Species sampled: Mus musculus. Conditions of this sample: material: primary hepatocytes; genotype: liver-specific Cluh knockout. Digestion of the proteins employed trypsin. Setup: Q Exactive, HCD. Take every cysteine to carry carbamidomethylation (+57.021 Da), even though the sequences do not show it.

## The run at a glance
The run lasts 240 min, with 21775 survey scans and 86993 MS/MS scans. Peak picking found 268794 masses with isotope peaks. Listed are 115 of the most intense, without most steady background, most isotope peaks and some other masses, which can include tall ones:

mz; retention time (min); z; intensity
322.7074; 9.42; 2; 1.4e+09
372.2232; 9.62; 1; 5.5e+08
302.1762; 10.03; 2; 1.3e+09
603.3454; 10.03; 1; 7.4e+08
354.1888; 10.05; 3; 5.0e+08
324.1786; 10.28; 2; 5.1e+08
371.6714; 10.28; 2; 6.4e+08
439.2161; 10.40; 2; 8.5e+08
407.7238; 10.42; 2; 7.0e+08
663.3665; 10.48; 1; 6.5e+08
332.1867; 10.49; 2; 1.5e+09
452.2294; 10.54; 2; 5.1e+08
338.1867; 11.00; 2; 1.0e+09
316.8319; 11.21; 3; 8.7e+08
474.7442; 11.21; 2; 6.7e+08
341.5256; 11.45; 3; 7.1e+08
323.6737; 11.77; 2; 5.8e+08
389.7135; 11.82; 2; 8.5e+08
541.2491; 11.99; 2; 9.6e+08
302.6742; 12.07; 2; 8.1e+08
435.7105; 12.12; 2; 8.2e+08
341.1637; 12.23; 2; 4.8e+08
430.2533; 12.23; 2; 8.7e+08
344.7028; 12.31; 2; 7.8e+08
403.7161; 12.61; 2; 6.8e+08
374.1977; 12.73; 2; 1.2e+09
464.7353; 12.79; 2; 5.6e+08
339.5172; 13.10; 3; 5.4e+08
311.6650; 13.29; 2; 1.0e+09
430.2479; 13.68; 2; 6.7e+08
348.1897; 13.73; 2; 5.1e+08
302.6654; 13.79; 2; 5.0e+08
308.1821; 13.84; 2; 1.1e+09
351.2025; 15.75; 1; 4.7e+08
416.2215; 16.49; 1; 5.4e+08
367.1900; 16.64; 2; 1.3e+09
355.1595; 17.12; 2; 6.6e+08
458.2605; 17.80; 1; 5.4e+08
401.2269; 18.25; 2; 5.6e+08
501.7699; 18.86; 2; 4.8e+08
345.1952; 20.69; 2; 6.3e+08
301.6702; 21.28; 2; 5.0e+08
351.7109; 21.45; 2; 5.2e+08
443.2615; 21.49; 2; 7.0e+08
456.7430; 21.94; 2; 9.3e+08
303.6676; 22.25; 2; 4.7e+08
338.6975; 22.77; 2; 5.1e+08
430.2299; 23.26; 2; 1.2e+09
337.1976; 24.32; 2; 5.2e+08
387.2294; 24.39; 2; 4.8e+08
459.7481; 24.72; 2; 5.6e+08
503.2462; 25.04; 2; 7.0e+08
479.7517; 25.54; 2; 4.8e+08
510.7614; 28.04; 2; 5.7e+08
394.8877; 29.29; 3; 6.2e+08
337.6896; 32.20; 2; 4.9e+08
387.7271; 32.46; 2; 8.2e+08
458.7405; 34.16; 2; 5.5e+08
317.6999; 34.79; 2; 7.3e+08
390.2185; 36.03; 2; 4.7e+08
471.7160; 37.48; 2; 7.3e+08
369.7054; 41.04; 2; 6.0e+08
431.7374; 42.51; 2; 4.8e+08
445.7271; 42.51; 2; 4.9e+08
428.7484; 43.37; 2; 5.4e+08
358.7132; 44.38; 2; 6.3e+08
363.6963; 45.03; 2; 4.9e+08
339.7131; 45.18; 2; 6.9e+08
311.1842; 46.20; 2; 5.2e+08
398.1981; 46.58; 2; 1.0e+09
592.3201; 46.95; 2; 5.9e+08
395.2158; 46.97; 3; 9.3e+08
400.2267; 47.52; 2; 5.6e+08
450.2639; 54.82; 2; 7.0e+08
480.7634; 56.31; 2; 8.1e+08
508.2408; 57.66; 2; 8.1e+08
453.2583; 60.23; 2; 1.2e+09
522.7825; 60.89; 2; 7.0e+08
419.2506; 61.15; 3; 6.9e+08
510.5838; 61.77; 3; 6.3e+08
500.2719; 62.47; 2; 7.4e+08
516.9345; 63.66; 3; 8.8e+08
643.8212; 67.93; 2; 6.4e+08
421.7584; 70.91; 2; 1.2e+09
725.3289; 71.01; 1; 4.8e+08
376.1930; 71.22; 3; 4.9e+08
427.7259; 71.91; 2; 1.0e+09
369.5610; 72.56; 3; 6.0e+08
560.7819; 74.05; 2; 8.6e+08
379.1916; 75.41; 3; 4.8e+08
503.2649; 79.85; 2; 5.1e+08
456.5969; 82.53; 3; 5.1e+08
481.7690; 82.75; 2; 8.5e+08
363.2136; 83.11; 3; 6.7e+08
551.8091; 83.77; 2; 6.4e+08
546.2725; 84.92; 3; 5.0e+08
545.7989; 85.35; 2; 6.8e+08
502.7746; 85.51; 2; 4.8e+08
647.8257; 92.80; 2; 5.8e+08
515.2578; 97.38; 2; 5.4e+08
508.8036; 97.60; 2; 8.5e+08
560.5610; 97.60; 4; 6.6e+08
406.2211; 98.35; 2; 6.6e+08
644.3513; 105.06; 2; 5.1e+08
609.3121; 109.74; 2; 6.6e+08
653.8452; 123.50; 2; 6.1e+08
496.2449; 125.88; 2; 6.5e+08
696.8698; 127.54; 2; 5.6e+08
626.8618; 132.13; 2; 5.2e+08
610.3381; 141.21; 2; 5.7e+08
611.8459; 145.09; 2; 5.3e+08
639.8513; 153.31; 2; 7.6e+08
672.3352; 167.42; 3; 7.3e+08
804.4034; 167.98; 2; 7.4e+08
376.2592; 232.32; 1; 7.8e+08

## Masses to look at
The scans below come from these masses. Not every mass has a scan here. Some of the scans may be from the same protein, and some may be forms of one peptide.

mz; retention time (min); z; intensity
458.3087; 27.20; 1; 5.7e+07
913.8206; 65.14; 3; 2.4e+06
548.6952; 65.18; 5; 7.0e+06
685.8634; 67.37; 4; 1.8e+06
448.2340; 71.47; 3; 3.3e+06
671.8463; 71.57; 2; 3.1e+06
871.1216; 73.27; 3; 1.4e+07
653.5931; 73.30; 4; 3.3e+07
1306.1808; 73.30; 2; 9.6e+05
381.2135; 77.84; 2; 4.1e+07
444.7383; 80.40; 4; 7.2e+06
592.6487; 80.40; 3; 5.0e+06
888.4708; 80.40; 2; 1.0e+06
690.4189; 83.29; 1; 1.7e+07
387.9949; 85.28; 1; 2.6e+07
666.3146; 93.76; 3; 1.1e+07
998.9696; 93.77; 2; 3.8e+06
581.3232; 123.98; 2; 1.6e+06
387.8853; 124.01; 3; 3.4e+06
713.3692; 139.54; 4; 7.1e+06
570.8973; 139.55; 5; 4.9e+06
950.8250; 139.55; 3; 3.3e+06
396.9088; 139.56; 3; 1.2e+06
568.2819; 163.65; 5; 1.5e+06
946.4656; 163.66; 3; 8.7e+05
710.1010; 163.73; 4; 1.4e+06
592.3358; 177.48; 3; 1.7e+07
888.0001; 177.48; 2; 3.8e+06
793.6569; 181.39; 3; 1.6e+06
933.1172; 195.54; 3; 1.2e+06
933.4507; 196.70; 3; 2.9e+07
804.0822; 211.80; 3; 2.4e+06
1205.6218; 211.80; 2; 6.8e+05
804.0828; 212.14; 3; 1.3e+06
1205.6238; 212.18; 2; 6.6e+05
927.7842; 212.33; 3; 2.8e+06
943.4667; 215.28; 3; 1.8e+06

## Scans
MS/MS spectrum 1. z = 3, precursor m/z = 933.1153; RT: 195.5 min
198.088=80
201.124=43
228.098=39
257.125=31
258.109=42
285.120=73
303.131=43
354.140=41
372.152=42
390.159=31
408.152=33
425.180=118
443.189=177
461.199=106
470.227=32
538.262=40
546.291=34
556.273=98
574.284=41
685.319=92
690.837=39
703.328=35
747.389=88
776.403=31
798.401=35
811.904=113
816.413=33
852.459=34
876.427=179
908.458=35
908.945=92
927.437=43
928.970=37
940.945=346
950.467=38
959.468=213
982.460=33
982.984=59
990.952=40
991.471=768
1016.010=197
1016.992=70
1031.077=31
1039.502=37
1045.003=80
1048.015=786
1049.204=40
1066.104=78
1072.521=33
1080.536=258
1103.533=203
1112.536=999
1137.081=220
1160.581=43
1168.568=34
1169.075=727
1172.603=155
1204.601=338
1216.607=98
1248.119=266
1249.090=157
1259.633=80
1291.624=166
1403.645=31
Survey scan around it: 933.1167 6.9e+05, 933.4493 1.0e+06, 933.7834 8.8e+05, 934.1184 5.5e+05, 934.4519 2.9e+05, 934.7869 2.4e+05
Sequences that fit: {"GSASSALELTEEELATAEAVRSSWM(+15.99)R": "90%"}
Fragment annotation: 1112.54 = y19++, 1048.02 = y18++, 991.47 = y17++, 1169.08 = y20++, 940.95 = y16++, 1204.60 = y21++, 1248.12 = y22++, 1080.54 = y19-CH4SO++, 1137.08 = y20-CH4SO++, 959.47 = y17-CH4SO++, 1103.53 = y19-H2O++, 1016.01 = y18-CH4SO++, 876.43 = y15++, 443.19 = b6-H2O, 1291.62 = y23++, 1172.60 = y21-CH4SO++, 811.90 = y14++, 461.20 = b6, 556.27 = b7-H2O, 908.95 = y16-CH4SO++, 685.32 = b8-H2O, 747.39 = y13++, 198.09 = b3-H2O, 1259.63 = y23-CH4SO++, 285.12 = b4-H2O, 927.44 = parent-NH3+++, 303.13 = b4, 372.15 = b5-H2O, 574.28 = b7, 690.84 = y12++, 1039.50 = y18-NH3++, 798.40 = b9-H2O, 703.33 = b8, 546.29 = a7, 982.46 = y17-H2O++, 816.41 = b9, 390.16 = b5

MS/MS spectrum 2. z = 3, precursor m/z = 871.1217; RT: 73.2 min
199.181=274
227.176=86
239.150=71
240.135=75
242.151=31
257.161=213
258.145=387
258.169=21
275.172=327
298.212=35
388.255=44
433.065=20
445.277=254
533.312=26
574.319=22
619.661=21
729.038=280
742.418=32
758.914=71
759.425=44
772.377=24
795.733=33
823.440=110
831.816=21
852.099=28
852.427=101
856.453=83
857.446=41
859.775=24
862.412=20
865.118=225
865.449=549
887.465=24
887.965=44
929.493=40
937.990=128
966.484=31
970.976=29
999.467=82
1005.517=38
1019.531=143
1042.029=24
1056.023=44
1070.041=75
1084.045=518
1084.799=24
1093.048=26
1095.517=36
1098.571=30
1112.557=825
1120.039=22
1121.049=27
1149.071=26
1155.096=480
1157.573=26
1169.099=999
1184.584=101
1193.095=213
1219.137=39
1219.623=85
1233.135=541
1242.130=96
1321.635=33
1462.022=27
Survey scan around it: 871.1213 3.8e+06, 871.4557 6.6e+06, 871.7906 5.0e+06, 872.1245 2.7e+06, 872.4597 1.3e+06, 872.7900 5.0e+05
Sequences that fit: {"LIAEGTAPRRPQPEEGATYEGIQK": "99%"}
Fragment annotation: 1169.10 = b22++, 1112.56 = b21++, 865.45 = parent-NH3+++, 1233.14 = b23++, 1084.05 = b20++, 258.15 = y2-NH3, 275.17 = y2, 199.18 = a2, 445.28 = y4, 865.12 = parent-H2O+++, 1193.10 = y22++, 257.16 = y2-H2O, 1019.53 = b19++, 937.99 = b18++, 823.44 = b15++, 1184.58 = y22-NH3++, 227.18 = b2, 758.91 = b14++, 388.26 = y3, 887.97 = b17++ isotope, 1056.02 = y19-NH3++, 1005.52 = y18-NH3++, 298.21 = b3, 795.73 = y22+++, 1321.64 = y12, 966.48 = y9, 242.15 = int(IQ), 1093.05 = y20++, 1157.57 = y21++, 533.31 = b10++, 1149.07 = y21-NH3++, 887.47 = b17++, 574.32 = y5

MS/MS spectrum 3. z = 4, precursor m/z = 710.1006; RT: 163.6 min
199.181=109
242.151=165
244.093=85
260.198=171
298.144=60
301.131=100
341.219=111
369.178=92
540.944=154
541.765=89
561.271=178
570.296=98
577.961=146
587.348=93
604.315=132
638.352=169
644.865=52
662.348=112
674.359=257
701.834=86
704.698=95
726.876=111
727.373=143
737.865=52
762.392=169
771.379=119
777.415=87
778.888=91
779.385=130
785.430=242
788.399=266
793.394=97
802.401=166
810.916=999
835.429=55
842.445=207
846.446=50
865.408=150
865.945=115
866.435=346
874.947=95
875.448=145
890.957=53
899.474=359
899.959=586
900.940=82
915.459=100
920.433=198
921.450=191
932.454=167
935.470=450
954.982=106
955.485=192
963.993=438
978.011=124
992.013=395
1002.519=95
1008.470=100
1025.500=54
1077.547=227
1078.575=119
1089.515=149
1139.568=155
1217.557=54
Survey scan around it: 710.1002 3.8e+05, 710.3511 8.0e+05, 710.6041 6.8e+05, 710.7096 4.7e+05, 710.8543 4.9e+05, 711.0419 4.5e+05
Sequences that fit: {"KETAMINWDQPAEAIHNWIRGNDK": "99%"}
Fragment annotation: 810.92 = y14++, 866.44 = y15-NH3++, 788.40 = b7, 674.36 = b6, 561.27 = b5, 762.39 = y13++, 932.45 = y16++, 802.40 = b20+++, 1139.57 = y9, 540.94 = y14+++, 1089.52 = b9, 875.45 = y15++ isotope, 727.37 = y12++ isotope, 771.38 = b7-NH3, 865.95 = y15-H2O++, 662.35 = y11++, 726.88 = y12++, 570.30 = y9++, 874.95 = y15++, 1002.52 = y8, 369.18 = int(PAEA), 1025.50 = y17++, 1217.56 = b10

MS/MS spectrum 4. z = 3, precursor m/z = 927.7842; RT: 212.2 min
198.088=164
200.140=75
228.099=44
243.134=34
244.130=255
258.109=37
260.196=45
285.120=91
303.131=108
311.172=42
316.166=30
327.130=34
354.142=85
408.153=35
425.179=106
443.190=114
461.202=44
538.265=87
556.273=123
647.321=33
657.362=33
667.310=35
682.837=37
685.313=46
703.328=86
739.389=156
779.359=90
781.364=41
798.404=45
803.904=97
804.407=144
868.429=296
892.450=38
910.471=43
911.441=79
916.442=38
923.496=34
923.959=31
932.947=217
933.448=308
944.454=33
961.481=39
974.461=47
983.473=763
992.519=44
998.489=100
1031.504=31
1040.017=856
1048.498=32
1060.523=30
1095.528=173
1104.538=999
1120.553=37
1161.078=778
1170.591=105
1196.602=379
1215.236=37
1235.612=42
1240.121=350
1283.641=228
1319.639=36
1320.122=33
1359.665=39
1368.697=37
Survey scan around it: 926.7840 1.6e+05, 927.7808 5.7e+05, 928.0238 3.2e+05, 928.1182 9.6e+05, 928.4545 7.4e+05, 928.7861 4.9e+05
Relative to scan 1, the neutral mass is about 15.99 Da lighter. Recurring here: that scan's b4, b6 and b8. Shifted by that mass, divided by the ion's charge: that scan's y12++ to 682.84, y13++ to 739.39, y14++ to 803.90, y15++ to 868.43, y16++ to 932.95.
Sequences that fit: {"GSASSALELTEEELATAEAVRSSWMR": "99%"}
Fragment annotation: 1104.54 = y19++, 1040.02 = y18++, 1161.08 = y20++, 983.47 = y17++, 1196.60 = y21++, 1240.12 = y22++, 933.45 = y16++ isotope, 868.43 = y15++, 244.13 = int(ATA), 1283.64 = y23++, 932.95 = y16++, 1095.53 = y19-H2O++, 198.09 = b3-H2O, 739.39 = y13++, 804.41 = y6-H2O, 556.27 = b7-H2O, 443.19 = b6-H2O, 303.13 = b4, 803.90 = y14++, 285.12 = b4-H2O, 703.33 = b8, 974.46 = y17-H2O++, 685.31 = b8-H2O, 798.40 = b9-H2O, 992.52 = y8, 461.20 = b6, 682.84 = y12++, 243.13 = int(LE), 647.32 = y11++, 1031.50 = y18-NH3++, 923.96 = y16-H2O++

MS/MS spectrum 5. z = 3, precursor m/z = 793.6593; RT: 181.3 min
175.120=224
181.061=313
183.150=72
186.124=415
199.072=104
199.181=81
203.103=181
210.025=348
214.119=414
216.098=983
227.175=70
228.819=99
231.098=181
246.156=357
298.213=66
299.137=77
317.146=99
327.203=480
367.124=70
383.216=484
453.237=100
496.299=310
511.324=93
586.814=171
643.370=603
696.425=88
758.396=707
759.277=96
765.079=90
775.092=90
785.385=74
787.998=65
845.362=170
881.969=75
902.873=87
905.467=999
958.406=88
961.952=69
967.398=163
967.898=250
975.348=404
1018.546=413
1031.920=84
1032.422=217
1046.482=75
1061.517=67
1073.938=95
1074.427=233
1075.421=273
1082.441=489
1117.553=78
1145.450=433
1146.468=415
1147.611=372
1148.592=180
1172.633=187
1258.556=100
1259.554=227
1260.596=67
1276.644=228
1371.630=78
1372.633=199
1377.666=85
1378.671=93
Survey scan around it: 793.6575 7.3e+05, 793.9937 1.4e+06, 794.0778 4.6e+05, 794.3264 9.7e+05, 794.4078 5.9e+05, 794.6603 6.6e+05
Sequences that fit: unknown

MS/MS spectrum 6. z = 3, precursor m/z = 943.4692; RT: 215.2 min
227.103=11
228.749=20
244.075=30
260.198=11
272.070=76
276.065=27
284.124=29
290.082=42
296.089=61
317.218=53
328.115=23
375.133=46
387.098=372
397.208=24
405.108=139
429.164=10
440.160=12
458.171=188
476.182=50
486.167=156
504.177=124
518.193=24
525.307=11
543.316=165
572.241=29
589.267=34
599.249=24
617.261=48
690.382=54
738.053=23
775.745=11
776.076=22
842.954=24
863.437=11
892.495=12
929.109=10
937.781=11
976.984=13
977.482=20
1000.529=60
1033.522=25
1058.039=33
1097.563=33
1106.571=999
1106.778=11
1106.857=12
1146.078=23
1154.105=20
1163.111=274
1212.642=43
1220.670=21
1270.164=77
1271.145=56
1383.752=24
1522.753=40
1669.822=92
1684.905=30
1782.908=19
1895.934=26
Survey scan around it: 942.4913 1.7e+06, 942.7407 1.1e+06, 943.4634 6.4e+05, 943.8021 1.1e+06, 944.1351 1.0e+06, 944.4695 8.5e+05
Sequences that fit: {"ECDVLPDDTVSTLYNRFLFPEGIK": "99%"}
Fragment annotation: 1106.57 = y19++, 387.10 = b3-H2O, 1163.11 = y20++, 543.32 = y5, 486.17 = b4-H2O, 405.11 = b3, 504.18 = b4, 1270.16 = y22++, 272.07 = b2-H2O, 1000.53 = y17++, 690.38 = y6, 317.22 = y3, 476.18 = a4, 617.26 = b5, 375.13 = int(CDV), 1212.64 = y21++, 290.08 = b2, 589.27 = a5, 1097.56 = y19-H2O++, 1058.04 = y18++, 1684.91 = y14, 284.12 = int(PEG), 276.07 = int(CD), 1383.75 = y11, 842.95 = y14++, 599.25 = b5-H2O, 397.21 = int(PEGI), 328.12 = int(PDD), 1220.67 = y10, 1154.11 = y20-H2O++, 892.50 = y15++, 937.78 = parent-NH3+++, 227.10 = int(PE), 525.31 = y5-H2O, 260.20 = y2, 429.16 = int(PDDT)

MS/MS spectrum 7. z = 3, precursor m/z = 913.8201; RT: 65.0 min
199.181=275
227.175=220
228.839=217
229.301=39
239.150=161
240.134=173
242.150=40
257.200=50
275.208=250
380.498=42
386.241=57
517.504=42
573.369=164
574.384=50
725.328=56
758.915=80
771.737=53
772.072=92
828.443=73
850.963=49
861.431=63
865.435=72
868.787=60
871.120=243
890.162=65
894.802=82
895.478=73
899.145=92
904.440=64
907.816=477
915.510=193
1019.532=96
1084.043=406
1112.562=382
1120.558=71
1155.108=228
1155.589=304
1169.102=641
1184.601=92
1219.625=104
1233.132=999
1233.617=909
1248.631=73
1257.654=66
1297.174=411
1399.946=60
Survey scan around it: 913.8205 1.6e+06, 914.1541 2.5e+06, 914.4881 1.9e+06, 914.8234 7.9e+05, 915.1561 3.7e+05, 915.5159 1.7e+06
Relative to scan 2, the neutral mass is about 128.10 Da heavier. Shared peaks include that scan's b2, b14++, b19++, b20++, b21++, b22++ and b23++. Shifted by that mass: that scan's y4 to 573.37 (y5 here).
Sequences that fit: {"LIAEGTAPRRPQPEEGATYEGIQKK": "90%"}
Fragment annotation: 1233.13 = b23++, 1169.10 = b22++, 907.82 = parent-H2O+++, 1297.17 = b24++, 1084.04 = b20++, 1112.56 = b21++, 199.18 = a2, 275.21 = y2, 227.18 = b2, 573.37 = y5, 1019.53 = b19++, 758.92 = b14++, 1248.63 = y23-NH3++, 386.24 = y3-NH3, 257.20 = y2-H2O, 242.15 = int(IQ)

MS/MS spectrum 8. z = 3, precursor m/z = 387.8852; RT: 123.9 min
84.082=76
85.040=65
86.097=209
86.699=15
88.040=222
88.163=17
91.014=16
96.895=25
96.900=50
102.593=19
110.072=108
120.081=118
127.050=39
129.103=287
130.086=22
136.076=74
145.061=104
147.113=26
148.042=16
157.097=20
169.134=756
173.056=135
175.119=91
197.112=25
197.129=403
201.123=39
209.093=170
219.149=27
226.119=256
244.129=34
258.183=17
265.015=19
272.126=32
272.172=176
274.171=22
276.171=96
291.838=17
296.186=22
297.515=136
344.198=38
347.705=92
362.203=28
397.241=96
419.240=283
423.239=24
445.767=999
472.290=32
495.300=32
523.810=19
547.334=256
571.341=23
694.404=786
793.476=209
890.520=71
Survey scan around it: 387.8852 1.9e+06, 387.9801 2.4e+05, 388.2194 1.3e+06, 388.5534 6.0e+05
Sequences that fit: {"DGVPVFKFPR": "99%"}
Fragment annotation: 445.77 = y7++, 694.40 = y5, 169.13 = int(VP-CO), 197.13 = int(VP), 129.10 = int(GV-CO), 419.24 = y3, 547.33 = y4, 88.04 = a1, 793.48 = y6, 272.17 = y2, 297.52 = y7+++, 173.06 = b2, 120.08 = immonium F, 145.06 = a2, 276.17 = int(FK), 397.24 = y6++, 347.71 = y5++, 175.12 = y1, 84.08 = immonium K-NH3, 890.52 = y7, 344.20 = int(PVF), 244.13 = a3, 272.13 = b3, 472.29 = int(PVFK), 495.30 = y8++, 423.24 = int(FKF), 274.17 = y4++, 157.10 = int(GV), 523.81 = y9++

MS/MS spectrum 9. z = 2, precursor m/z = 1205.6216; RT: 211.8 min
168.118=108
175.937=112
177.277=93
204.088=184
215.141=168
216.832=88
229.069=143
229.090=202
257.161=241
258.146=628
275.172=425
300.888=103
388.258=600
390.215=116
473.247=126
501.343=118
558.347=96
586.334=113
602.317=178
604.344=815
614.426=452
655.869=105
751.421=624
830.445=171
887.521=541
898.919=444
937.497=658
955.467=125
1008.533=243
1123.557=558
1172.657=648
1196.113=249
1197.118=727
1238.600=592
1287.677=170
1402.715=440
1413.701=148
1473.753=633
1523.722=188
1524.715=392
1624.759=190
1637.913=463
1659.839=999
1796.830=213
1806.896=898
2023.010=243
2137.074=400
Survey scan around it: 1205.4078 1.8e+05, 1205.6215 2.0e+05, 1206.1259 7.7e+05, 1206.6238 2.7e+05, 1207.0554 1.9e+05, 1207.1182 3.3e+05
Sequences that fit: {"KGGFTIFWADDGLDTGDLLLQK": "99%"}
Fragment annotation: 1659.84 = y15, 1806.90 = y16, 604.34 = b6, 1197.12 = parent-NH3++, 937.50 = b8, 1172.66 = y11, 1473.75 = y14, 258.15 = y2-NH3, 751.42 = b7, 388.26 = y3, 1238.60 = b11, 1123.56 = b10, 887.52 = y8, 614.43 = y5, 898.92 = b17++, 1402.72 = y13, 275.17 = y2, 1008.53 = b9, 2023.01 = b19, 257.16 = y2-H2O, 1796.83 = b17, 1624.76 = b15, 1523.72 = b14, 1287.68 = y12, 215.14 = int(TI), 473.25 = b5-H2O, 955.47 = b18++, 501.34 = y4, 390.22 = b4, 586.33 = b6-H2O

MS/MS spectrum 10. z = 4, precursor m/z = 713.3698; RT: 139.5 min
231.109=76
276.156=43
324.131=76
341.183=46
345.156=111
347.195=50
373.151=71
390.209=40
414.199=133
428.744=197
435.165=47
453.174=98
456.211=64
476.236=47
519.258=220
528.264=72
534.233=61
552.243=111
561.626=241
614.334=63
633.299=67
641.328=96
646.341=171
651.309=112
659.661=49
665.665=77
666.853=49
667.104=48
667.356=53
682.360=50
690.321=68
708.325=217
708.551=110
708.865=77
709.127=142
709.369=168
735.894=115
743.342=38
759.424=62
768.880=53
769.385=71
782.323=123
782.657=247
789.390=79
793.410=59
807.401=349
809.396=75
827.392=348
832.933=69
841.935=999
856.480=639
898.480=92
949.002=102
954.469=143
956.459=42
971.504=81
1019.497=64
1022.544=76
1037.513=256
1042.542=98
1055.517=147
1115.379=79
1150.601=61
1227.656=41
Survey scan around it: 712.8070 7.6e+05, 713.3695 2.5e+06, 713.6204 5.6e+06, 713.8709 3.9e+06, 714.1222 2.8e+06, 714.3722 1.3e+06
Sequences that fit: {"EGHEVVGVFTIPDKDGKADPLGLEAEK": "99%"}
Fragment annotation: 841.94 = y16++, 856.48 = y8, 807.40 = b8, 1037.51 = b10-H2O, 561.63 = y16+++, 519.26 = b10-H2O++, 708.33 = b7, 428.74 = y8++, 646.34 = y6, 1055.52 = b10, 954.47 = b9, 735.89 = y14++, 651.31 = b6, 552.24 = b5, 949.00 = y18++, 453.17 = b4, 1042.54 = y10, 641.33 = int(PDKDGK), 898.48 = y17++, 971.50 = y9, 789.39 = b8-H2O, 708.87 = parent-H2O++++, 665.67 = b19+++, 1022.54 = y19++, 324.13 = b3, 528.26 = b10++, 832.93 = y16-H2O++, 690.32 = b7-H2O, 633.30 = b6-H2O, 456.21 = int(PDKD), 614.33 = y12++, 759.42 = y7, 534.23 = b5-H2O, 1150.60 = b11-H2O, 793.41 = y15++, 667.36 = y25++++ 2nd isotope, 347.20 = y3, 666.85 = y25++++, 667.10 = y25++++ isotope, 435.17 = b4-H2O, 476.24 = y4, 341.18 = int(PDK), 276.16 = y2, 1227.66 = y12

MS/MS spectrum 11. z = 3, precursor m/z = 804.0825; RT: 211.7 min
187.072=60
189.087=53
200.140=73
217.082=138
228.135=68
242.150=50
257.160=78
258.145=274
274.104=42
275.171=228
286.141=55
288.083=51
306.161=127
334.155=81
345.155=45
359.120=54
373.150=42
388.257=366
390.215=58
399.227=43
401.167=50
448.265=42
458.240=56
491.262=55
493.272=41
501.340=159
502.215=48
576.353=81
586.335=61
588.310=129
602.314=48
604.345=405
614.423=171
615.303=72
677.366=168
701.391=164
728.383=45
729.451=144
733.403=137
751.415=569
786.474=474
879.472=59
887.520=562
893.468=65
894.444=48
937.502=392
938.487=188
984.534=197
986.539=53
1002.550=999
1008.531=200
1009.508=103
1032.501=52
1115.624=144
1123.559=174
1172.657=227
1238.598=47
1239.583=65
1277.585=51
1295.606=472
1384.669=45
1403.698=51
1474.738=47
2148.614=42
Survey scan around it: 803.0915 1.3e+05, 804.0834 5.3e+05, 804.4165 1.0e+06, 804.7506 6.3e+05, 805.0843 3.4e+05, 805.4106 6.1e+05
Same neutral mass as scan 9, at another charge and at about the same time. Recurring here: scan 9's b10, b11, y2, y3, y4, y5, y8 and y11.
Sequences that fit: {"KGGFTIFWADDGLDTGDLLLQK": "99%"}
Fragment annotation: 1002.55 = y9, 751.42 = b7, 887.52 = y8, 786.47 = y7, 1295.61 = b12, 604.35 = b6, 937.50 = b8, 388.26 = y3, 258.15 = y2-NH3, 275.17 = y2, 1172.66 = y11, 1008.53 = b9, 984.53 = y9-H2O, 1123.56 = b10, 614.42 = y5, 501.34 = y4, 729.45 = y6, 1115.62 = y10, 217.08 = int(DT), 733.40 = b7-H2O, 306.16 = int(FW-CO), 576.35 = a6, 334.16 = int(FW), 257.16 = y2-H2O, 586.34 = b6-H2O, 187.07 = int(AD), 390.22 = b4, 491.26 = b5, 286.14 = int(DGL), 359.12 = int(ADDG), 189.09 = int(DT-CO), 288.08 = int(DDG), 1277.59 = b12-H2O, 242.15 = int(LQ), 401.17 = int(DDGL), 1238.60 = b11, 399.23 = int(GDLL), 373.15 = int(WAD), 274.10 = int(DTG)

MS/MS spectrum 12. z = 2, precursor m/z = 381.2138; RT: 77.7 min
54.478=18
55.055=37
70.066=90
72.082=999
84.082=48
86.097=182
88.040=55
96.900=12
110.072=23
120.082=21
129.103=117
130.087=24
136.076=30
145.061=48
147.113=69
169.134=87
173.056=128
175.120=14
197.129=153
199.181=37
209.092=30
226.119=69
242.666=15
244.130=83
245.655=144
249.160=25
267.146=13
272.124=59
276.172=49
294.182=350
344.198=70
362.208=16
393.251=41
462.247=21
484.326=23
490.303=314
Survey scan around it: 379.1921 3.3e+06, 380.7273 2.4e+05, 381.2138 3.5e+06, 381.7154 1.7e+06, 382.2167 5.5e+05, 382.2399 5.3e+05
Compared with scan 8, the neutral mass is about 400.22 Da lighter. Shared peaks include that scan's b2 and b3. Shifted by that mass, divided by the ion's charge: scan 8's y4 to 147.11 (y1 here), y5 to 294.18 (y2 here), y6 to 393.25 (y3 here), y7 to 490.30 (y4 here), y7++ to 245.66 (y4++ here).
Sequences that fit: {"DGVPVFK": "98%"}
Fragment annotation: 72.08 = immonium V, 294.18 = y2, 490.30 = y4, 197.13 = int(VP), 245.66 = y4++, 173.06 = b2, 129.10 = y1-H2O, 70.07 = immonium P, 169.13 = int(VP-CO), 244.13 = a3, 344.20 = int(PVF), 147.11 = y1, 272.12 = b3, 88.04 = a1, 276.17 = y2-H2O, 145.06 = a2, 84.08 = immonium K-NH3, 393.25 = y3, 130.09 = y1-NH3, 120.08 = immonium F

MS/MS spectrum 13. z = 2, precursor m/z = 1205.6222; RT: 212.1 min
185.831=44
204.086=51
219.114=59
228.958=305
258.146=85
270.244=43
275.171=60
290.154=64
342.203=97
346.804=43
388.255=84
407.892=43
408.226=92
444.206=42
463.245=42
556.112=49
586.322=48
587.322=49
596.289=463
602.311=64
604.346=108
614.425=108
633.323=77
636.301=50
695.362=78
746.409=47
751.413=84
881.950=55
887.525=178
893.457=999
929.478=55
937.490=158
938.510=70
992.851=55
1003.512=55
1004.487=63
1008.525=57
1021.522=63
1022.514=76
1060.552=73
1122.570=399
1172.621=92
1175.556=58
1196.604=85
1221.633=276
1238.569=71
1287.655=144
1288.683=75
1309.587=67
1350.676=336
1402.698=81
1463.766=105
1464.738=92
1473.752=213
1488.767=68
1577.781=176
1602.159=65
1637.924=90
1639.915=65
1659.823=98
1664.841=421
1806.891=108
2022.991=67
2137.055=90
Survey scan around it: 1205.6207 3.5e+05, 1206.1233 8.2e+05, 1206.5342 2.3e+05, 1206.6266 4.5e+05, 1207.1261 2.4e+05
Same precursor as scan 9 and at about the same time. Recurring here: that scan's y3, y5, y8, y12, y13, y14, y15 and y16.
Sequences that fit: {"KGGFTIFWADDGLDTGDLLLQK": "90%"}
Fragment annotation: 1473.75 = y14, 887.53 = y8, 937.49 = b8, 1287.66 = y12, 1806.89 = y16, 604.35 = b6, 614.43 = y5, 1659.82 = y15, 342.20 = int(DLL), 258.15 = y2-NH3, 1196.60 = parent-H2O++, 751.41 = b7, 388.26 = y3, 1402.70 = y13, 1238.57 = b11, 2022.99 = b19, 275.17 = y2, 1008.53 = b9, 587.32 = b6-NH3

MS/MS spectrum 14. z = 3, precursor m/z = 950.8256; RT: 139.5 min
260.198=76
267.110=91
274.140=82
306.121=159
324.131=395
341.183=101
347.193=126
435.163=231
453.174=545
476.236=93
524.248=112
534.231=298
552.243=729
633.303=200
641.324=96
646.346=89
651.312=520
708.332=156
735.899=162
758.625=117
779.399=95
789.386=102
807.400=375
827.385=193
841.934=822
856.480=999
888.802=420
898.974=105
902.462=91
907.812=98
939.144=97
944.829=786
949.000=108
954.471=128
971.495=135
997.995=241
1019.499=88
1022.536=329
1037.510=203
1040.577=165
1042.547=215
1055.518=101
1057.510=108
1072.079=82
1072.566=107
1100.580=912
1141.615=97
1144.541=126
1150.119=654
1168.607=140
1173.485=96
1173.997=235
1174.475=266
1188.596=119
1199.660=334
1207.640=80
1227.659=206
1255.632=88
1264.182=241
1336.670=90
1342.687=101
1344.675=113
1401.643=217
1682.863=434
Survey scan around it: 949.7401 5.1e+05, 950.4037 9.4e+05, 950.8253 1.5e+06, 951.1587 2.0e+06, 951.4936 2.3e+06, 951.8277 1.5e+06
Same neutral mass as scan 10, at another charge and at about the same time. Recurring here: scan 10's y6, y8, y10, y12, y14++, y16++, y18++ and y19++.
Sequences that fit: {"EGHEVVGVFTIPDKDGKADPLGLEAEK": "99%"}
Fragment annotation: 856.48 = y8, 1100.58 = y21++, 841.93 = y16++, 944.83 = parent-H2O+++, 552.24 = b5, 1150.12 = y22++, 453.17 = b4, 651.31 = b6, 1682.86 = y16, 888.80 = y25+++, 324.13 = b3, 807.40 = b8, 1199.66 = y23++, 1022.54 = y19++, 534.23 = b5-H2O, 1264.18 = y24++, 998.00 = b19++, 435.16 = b4-H2O, 1042.55 = y10, 1227.66 = y12, 1037.51 = b10-H2O, 633.30 = b6-H2O, 735.90 = y14++, 306.12 = b3-H2O, 708.33 = b7, 1168.61 = b11, 954.47 = b9, 347.19 = y3, 524.25 = a5, 949.00 = y18++, 789.39 = b8-H2O, 341.18 = int(PDK), 1055.52 = b10, 1342.69 = y13, 907.81 = y26+++, 641.32 = int(PDKDGK), 476.24 = y4, 267.11 = int(HE), 646.35 = y6, 1072.08 = y20++

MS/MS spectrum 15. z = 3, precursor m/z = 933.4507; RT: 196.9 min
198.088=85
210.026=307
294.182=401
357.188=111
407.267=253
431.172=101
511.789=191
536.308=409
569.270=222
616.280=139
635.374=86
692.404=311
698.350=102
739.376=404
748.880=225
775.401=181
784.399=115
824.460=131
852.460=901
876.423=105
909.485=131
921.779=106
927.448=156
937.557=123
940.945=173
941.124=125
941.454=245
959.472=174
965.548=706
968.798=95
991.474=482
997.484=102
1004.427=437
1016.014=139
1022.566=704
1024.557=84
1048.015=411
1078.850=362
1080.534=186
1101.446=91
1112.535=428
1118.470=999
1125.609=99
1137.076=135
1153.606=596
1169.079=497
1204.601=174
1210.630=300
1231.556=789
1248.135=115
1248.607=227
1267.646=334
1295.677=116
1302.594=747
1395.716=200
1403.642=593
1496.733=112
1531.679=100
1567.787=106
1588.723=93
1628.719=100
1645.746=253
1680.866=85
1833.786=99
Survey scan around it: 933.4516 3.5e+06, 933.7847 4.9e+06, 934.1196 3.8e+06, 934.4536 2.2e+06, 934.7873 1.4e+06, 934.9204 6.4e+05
Sequences that fit: {"GSASSALELTEEELATAEAVRSSWM(+15.99)R isolated at M+1": "65%", "GSASSALELTEEELATAEAVRSSW(+15.99)MR isolated at M+1": "25%"}
The fragments leave the site open.
Fragment annotation, assuming the first: 1169.08 = y20++, 991.47 = y17++, 1112.54 = y19++, 1048.02 = y18++, 941.45 = y16++ isotope, 569.27 = y9++, 1080.53 = y19-CH4SO++, 1204.60 = y21++, 959.47 = y17-CH4SO++, 940.95 = y16++, 927.45 = parent-NH3+++, 1016.01 = y18-CH4SO++, 1137.08 = y20-CH4SO++, 876.42 = y15++, 198.09 = b3-H2O

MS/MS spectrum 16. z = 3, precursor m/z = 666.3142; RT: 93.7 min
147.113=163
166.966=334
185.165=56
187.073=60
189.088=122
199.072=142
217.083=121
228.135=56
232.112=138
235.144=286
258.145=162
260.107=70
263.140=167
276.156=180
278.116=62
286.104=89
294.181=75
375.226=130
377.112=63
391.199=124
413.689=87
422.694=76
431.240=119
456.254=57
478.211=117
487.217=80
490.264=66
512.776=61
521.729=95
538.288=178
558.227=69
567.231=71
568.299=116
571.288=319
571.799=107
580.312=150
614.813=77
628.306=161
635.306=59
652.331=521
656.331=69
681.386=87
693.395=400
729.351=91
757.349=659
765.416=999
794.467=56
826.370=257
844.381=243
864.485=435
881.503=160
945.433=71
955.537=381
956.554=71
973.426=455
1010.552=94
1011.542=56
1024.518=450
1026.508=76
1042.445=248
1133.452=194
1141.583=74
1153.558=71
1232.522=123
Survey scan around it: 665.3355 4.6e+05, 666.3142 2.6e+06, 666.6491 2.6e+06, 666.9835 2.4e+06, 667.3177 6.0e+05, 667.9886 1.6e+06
Sequences that fit: {"LRGEDGESECVINYVEK": "99%"}
Fragment annotation: 765.42 = y6, 757.35 = b7, 652.33 = y5, 973.43 = b9, 1024.52 = y8, 864.49 = y7, 571.29 = b5, 235.14 = int(YV-CO), 826.37 = b8-H2O, 844.38 = b8, 1133.45 = b10, 276.16 = y2, 538.29 = y4, 263.14 = int(YV), 147.11 = y1, 258.15 = y2-H2O, 628.31 = b6, 199.07 = int(ES-H2O), 232.11 = int(CV-CO), 375.23 = y3, 391.20 = int(INY), 1232.52 = b11, 217.08 = int(ES), 478.21 = b9-H2O++, 729.35 = a7, 413.69 = b8-H2O++, 487.22 = b9++, 422.69 = b8++, 567.23 = b10++, 1153.56 = y9, 945.43 = a9, 260.11 = int(CV), 558.23 = b10-H2O++, 490.26 = int(VINY), 377.11 = int(SEC), 278.12 = int(NY), 187.07 = int(GE), 635.31 = y5-NH3, 456.25 = b4, 228.14 = int(IN)
Another precursor seems to contribute: TSMESLIHHFK, 2+, precursor 665.34. Ions: 189.09 = b2, 294.18 = y2, 431.24 = y3, 568.30 = y4, 681.39 = y5, 794.47 = y6, 881.50 = y7, 1141.58 = y9

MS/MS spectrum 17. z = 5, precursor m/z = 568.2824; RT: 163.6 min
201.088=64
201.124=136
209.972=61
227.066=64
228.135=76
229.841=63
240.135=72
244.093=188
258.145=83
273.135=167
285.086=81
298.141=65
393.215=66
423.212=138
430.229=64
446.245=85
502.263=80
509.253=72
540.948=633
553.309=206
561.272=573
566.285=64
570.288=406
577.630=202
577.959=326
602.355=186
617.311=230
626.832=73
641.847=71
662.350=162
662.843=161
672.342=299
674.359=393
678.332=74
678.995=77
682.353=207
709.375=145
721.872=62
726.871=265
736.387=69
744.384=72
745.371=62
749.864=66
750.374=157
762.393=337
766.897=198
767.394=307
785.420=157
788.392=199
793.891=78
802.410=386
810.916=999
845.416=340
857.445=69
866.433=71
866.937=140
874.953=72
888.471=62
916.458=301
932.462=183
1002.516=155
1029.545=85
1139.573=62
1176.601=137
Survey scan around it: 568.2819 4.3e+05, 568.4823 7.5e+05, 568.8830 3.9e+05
Same neutral mass as scan 3, at another charge and at about the same time. Shared peaks include scan 3's y9++, y11++, y12++, y13++, y14++, y14+++, y15++ and y16++.
Sequences that fit: {"KETAMINWDQPAEAIHNWIRGNDK": "99%"}
Fragment annotation: 810.92 = y14++, 540.95 = y14+++, 561.27 = b5, 570.29 = y9++, 674.36 = b6, 802.41 = b20+++, 762.39 = y13++, 726.87 = y12++, 788.39 = b7, 244.09 = int(DQ), 932.46 = y16++, 662.35 = y11++, 750.37 = b19+++, 1002.52 = y8, 866.94 = y15-NH3++ isotope, 258.15 = b2, 228.14 = int(IN), 626.83 = y10++, 240.14 = b2-H2O, 874.95 = y15++, 866.43 = y15-NH3++, 298.14 = int(PAE), 201.09 = int(AE), 430.23 = b4, 888.47 = y7, 1139.57 = y9

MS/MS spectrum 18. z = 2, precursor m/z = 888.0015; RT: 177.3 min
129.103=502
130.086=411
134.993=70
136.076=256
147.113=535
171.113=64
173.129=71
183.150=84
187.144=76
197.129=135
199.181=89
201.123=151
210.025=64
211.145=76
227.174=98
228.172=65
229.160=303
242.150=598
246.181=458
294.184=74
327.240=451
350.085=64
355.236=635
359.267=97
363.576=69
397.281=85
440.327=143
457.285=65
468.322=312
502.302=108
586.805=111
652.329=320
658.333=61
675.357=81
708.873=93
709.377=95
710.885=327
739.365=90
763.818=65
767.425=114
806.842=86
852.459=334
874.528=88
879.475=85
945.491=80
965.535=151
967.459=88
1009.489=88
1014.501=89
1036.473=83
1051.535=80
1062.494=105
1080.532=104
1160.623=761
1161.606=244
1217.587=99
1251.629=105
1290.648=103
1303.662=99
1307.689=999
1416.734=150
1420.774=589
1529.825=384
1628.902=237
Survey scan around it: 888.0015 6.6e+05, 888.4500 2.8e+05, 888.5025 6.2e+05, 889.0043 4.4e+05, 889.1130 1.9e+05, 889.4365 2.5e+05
Sequences that fit: {"AGLILFGNDDRMLLVK": "99%"}
Fragment annotation: 1307.69 = y11, 1160.62 = y10, 355.24 = b4, 242.15 = b3, 1420.77 = y12, 147.11 = y1, 129.10 = y1-H2O, 246.18 = y2, 327.24 = a4, 130.09 = y1-NH3, 1529.83 = b14, 710.89 = y12++, 652.33 = b12++, 468.32 = b5, 1628.90 = b15, 1416.73 = b13, 440.33 = a5, 767.43 = y13++, 586.81 = b11++, 1290.65 = y11-NH3, 1303.66 = b12, 227.17 = int(LI), 359.27 = y3, 709.38 = b13++ isotope, 708.87 = b13++, 199.18 = int(LI-CO), 874.53 = y7, 879.48 = parent-NH3++, 397.28 = int(GLIL), 457.29 = int(MLLV), 228.17 = y2-H2O, 171.11 = int(GL)

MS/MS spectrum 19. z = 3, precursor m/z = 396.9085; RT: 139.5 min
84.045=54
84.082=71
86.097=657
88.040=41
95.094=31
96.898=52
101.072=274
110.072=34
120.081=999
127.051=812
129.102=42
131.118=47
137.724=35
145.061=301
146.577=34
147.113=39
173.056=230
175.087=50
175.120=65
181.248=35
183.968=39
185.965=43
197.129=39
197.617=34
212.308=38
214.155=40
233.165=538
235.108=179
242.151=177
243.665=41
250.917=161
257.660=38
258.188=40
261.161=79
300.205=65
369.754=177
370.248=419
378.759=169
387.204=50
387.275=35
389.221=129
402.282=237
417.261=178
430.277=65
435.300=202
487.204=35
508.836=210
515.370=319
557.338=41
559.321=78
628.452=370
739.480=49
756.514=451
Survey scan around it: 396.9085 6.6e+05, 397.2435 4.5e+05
Sequences that fit: {"GDFIQLLVRK": "99%"}
Fragment annotation: 120.08 = immonium F, 86.10 = immonium L/I, 233.17 = int(FI-CO), 756.51 = y6, 370.25 = y6-NH3++, 628.45 = y5, 515.37 = y4, 145.06 = a2, 101.07 = immonium Q, 402.28 = y3, 173.06 = b2, 508.84 = y8++, 435.30 = y7++, 242.15 = int(IQ), 378.76 = y6++, 389.22 = int(FIQ), 261.16 = int(FI), 84.08 = immonium K-NH3, 84.05 = immonium Q-NH3, 739.48 = y6-NH3, 129.10 = y1-H2O, 557.34 = y9-H2O++, 88.04 = immonium D, 214.16 = int(IQ-CO), 258.19 = y4++, 147.11 = y1

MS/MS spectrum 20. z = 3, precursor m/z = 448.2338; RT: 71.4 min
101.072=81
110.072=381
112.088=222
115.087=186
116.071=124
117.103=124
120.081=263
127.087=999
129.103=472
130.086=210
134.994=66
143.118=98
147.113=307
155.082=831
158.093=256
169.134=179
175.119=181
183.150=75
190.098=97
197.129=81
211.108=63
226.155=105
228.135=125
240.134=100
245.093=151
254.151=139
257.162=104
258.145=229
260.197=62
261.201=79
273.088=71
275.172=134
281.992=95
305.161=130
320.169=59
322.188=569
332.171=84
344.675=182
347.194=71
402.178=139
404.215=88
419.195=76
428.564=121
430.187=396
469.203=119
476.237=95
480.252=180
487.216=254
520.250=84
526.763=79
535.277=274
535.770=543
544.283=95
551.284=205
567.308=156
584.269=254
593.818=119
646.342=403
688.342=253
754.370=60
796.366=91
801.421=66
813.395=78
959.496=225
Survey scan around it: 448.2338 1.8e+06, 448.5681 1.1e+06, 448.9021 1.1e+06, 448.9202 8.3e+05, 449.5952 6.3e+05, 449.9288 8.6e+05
Relative to scan 10, the neutral mass is about 1507.77 Da lighter. Recurring here: scan 10's y3, y4 and y6.
Sequences that fit: {"DGKADPLGLEAEK": "99%"}
Fragment annotation: 129.10 = y1-H2O, 646.34 = y6, 147.11 = y1, 584.27 = b6, 487.22 = b5, 258.15 = y2-H2O, 130.09 = y1-NH3, 469.20 = b5-H2O, 476.24 = y4, 347.19 = y3, 754.37 = b8

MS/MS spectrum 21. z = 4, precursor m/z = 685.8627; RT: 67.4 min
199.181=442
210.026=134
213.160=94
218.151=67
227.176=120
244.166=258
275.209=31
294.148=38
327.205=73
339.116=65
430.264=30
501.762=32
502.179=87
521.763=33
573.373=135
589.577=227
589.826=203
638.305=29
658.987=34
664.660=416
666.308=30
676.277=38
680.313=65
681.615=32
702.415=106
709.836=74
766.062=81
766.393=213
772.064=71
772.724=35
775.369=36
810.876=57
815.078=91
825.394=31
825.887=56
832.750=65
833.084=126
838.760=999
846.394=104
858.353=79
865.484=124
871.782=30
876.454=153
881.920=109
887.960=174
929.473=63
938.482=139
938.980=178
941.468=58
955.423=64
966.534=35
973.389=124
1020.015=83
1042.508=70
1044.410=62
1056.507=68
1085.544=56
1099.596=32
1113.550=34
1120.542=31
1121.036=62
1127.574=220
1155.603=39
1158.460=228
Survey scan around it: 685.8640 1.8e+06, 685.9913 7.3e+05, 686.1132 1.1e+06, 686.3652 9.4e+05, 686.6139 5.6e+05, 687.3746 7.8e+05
Against scan 7, the neutral mass is about 0.98 Da heavier. Shared peaks include that scan's b2, y2 and y5. Moved by the same mass, divided by the ion's charge: scan 7's b19++ to 1020.02.
Sequences that fit: {"LIAEGTAPRRPQ(+0.98)PEEGATYEGIQKK": "65%", "none of these": "35%"}
Fragment annotation: 838.76 = y23+++, 199.18 = a2, 938.98 = b18++ isotope, 887.96 = b17++, 876.45 = y24+++, 938.48 = b18++, 573.37 = y5, 865.48 = y7, 227.18 = b2, 702.42 = y6, 815.08 = y22+++, 1020.02 = b19++, 772.06 = y21+++, 929.47 = b18-H2O++, 966.53 = y8, 275.21 = y2

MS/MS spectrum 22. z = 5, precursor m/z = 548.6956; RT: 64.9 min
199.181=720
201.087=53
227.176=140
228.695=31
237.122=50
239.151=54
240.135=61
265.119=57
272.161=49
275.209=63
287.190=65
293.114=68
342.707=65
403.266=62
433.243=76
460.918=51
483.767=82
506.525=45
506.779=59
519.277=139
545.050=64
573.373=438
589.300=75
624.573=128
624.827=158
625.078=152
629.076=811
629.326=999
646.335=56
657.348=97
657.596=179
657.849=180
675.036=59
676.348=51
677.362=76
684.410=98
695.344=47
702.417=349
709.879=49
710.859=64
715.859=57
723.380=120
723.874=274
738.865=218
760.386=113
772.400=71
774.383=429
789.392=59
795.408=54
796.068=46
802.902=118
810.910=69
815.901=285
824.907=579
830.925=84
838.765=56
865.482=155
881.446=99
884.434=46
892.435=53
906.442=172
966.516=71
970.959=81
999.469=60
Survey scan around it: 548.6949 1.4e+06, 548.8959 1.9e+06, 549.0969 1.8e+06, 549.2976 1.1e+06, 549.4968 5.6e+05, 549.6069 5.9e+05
The same neutral mass as scan 7, at another charge and at about the same time. Shared peaks include scan 7's b2, y2 and y5.
Sequences that fit: {"LIAEGTAPRRPQPEEGATYEGIQKK": "90%"}
Fragment annotation: 199.18 = a2, 573.37 = y5, 702.42 = y6, 865.48 = y7, 227.18 = b2, 684.41 = y6-H2O, 483.77 = y8++, 433.24 = y7++, 287.19 = y5++, 342.71 = y6-H2O++, 275.21 = y2, 403.27 = y3, 789.39 = y14++

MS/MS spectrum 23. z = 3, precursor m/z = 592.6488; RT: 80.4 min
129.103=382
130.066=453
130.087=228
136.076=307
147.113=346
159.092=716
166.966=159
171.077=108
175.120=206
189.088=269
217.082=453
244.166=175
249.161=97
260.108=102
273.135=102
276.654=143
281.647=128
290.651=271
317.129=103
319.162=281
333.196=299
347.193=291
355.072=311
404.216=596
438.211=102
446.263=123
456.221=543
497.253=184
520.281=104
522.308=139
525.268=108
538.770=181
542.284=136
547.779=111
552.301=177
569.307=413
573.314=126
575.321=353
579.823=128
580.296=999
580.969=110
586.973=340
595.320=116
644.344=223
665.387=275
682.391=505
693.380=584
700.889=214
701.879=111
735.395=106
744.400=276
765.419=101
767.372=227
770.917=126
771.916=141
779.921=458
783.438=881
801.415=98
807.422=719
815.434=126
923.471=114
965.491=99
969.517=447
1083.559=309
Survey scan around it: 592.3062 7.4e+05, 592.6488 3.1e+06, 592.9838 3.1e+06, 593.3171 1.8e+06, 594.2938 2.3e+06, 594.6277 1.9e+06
Sequences that fit: {"HRGASAINWTLIHGDK": "99%"}
Fragment annotation: 580.30 = b6, 783.44 = y7, 807.42 = b8, 159.09 = immonium W, 404.22 = b8++, 693.38 = b7, 456.22 = y4, 682.39 = y6, 969.52 = y8, 569.31 = y5, 129.10 = y1-H2O, 147.11 = y1, 586.97 = parent-NH3+++, 1083.56 = y9, 347.19 = b7++, 319.16 = y3, 665.39 = a7, 290.65 = b6++, 130.09 = y1-NH3, 497.25 = b9++, 538.77 = b10-H2O++, 552.30 = a6, 542.28 = y9++, 281.65 = b6-H2O++, 595.32 = b11-H2O++, 547.78 = b10++, 438.21 = y4-H2O

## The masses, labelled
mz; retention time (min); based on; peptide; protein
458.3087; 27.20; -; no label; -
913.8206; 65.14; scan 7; LIAEGTAPRRPQPEEGATYEGIQKK; Aldh1l1
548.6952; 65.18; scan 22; LIAEGTAPRRPQPEEGATYEGIQKK; Aldh1l1
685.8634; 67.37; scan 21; LIAEGTAPRRPQ(+0.98)PEEGATYEGIQKK (uncertain); Aldh1l1, if the peptide is right
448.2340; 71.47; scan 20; DGKADPLGLEAEK; Aldh1l1
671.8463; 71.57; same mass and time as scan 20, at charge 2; DGKADPLGLEAEK; Aldh1l1
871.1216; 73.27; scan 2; LIAEGTAPRRPQPEEGATYEGIQK; Aldh1l1
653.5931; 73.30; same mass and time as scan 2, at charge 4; LIAEGTAPRRPQPEEGATYEGIQK; Aldh1l1
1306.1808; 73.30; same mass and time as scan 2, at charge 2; LIAEGTAPRRPQPEEGATYEGIQK; Aldh1l1
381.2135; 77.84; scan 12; DGVPVFK; Aldh1l1
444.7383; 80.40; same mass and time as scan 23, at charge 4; HRGASAINWTLIHGDK; Aldh1l1
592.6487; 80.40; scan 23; HRGASAINWTLIHGDK; Aldh1l1
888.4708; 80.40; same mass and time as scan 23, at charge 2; HRGASAINWTLIHGDK; Aldh1l1
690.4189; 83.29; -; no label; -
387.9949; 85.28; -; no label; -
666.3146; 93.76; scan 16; LRGEDGESECVINYVEK; Aldh1l1
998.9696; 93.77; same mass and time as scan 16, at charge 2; LRGEDGESECVINYVEK; Aldh1l1
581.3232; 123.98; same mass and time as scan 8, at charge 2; DGVPVFKFPR; Aldh1l1
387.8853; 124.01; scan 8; DGVPVFKFPR; Aldh1l1
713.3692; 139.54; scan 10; EGHEVVGVFTIPDKDGKADPLGLEAEK; Aldh1l1
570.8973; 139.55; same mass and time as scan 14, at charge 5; EGHEVVGVFTIPDKDGKADPLGLEAEK; Aldh1l1
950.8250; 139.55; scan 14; EGHEVVGVFTIPDKDGKADPLGLEAEK; Aldh1l1
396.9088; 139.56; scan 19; GDFIQLLVRK; Aldh1l1
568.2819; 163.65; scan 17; KETAMINWDQPAEAIHNWIRGNDK; Aldh1l1
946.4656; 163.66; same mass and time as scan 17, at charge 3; KETAMINWDQPAEAIHNWIRGNDK; Aldh1l1
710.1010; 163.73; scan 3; KETAMINWDQPAEAIHNWIRGNDK; Aldh1l1
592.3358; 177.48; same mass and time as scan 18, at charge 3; AGLILFGNDDRMLLVK; Aldh1l1
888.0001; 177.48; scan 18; AGLILFGNDDRMLLVK; Aldh1l1
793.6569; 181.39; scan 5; no label; -
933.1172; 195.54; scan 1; GSASSALELTEEELATAEAVRSSWM(+15.99)R; Aldh1l1
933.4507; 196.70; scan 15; GSASSALELTEEELATAEAVRSSWM(+15.99)R isolated at M+1 (site uncertain); Aldh1l1
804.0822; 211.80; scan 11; KGGFTIFWADDGLDTGDLLLQK; Aldh1l1
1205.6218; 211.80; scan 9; KGGFTIFWADDGLDTGDLLLQK; Aldh1l1
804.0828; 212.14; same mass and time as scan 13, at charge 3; KGGFTIFWADDGLDTGDLLLQK; Aldh1l1
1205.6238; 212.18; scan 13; KGGFTIFWADDGLDTGDLLLQK; Aldh1l1
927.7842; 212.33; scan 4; GSASSALELTEEELATAEAVRSSWMR; Aldh1l1
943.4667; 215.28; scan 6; ECDVLPDDTVSTLYNRFLFPEGIK; Aldh1l1

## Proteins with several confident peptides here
- Scans 1, 2, 3, 4, 6, 7, 8, 9, 10, 11, 12, 13, 14, 15, 16, 17, 18, 19, 20, 22 and 23: 14 peptides of Cytosolic 10-formyltetrahydrofolate dehydrogenase (Aldh1l1, Q8R0Y6). These scans cover residues 22-58, 113-174, 182-229, 275-290, 308-333 and 385-411 of its 902 residues. Scan 21 may belong here too.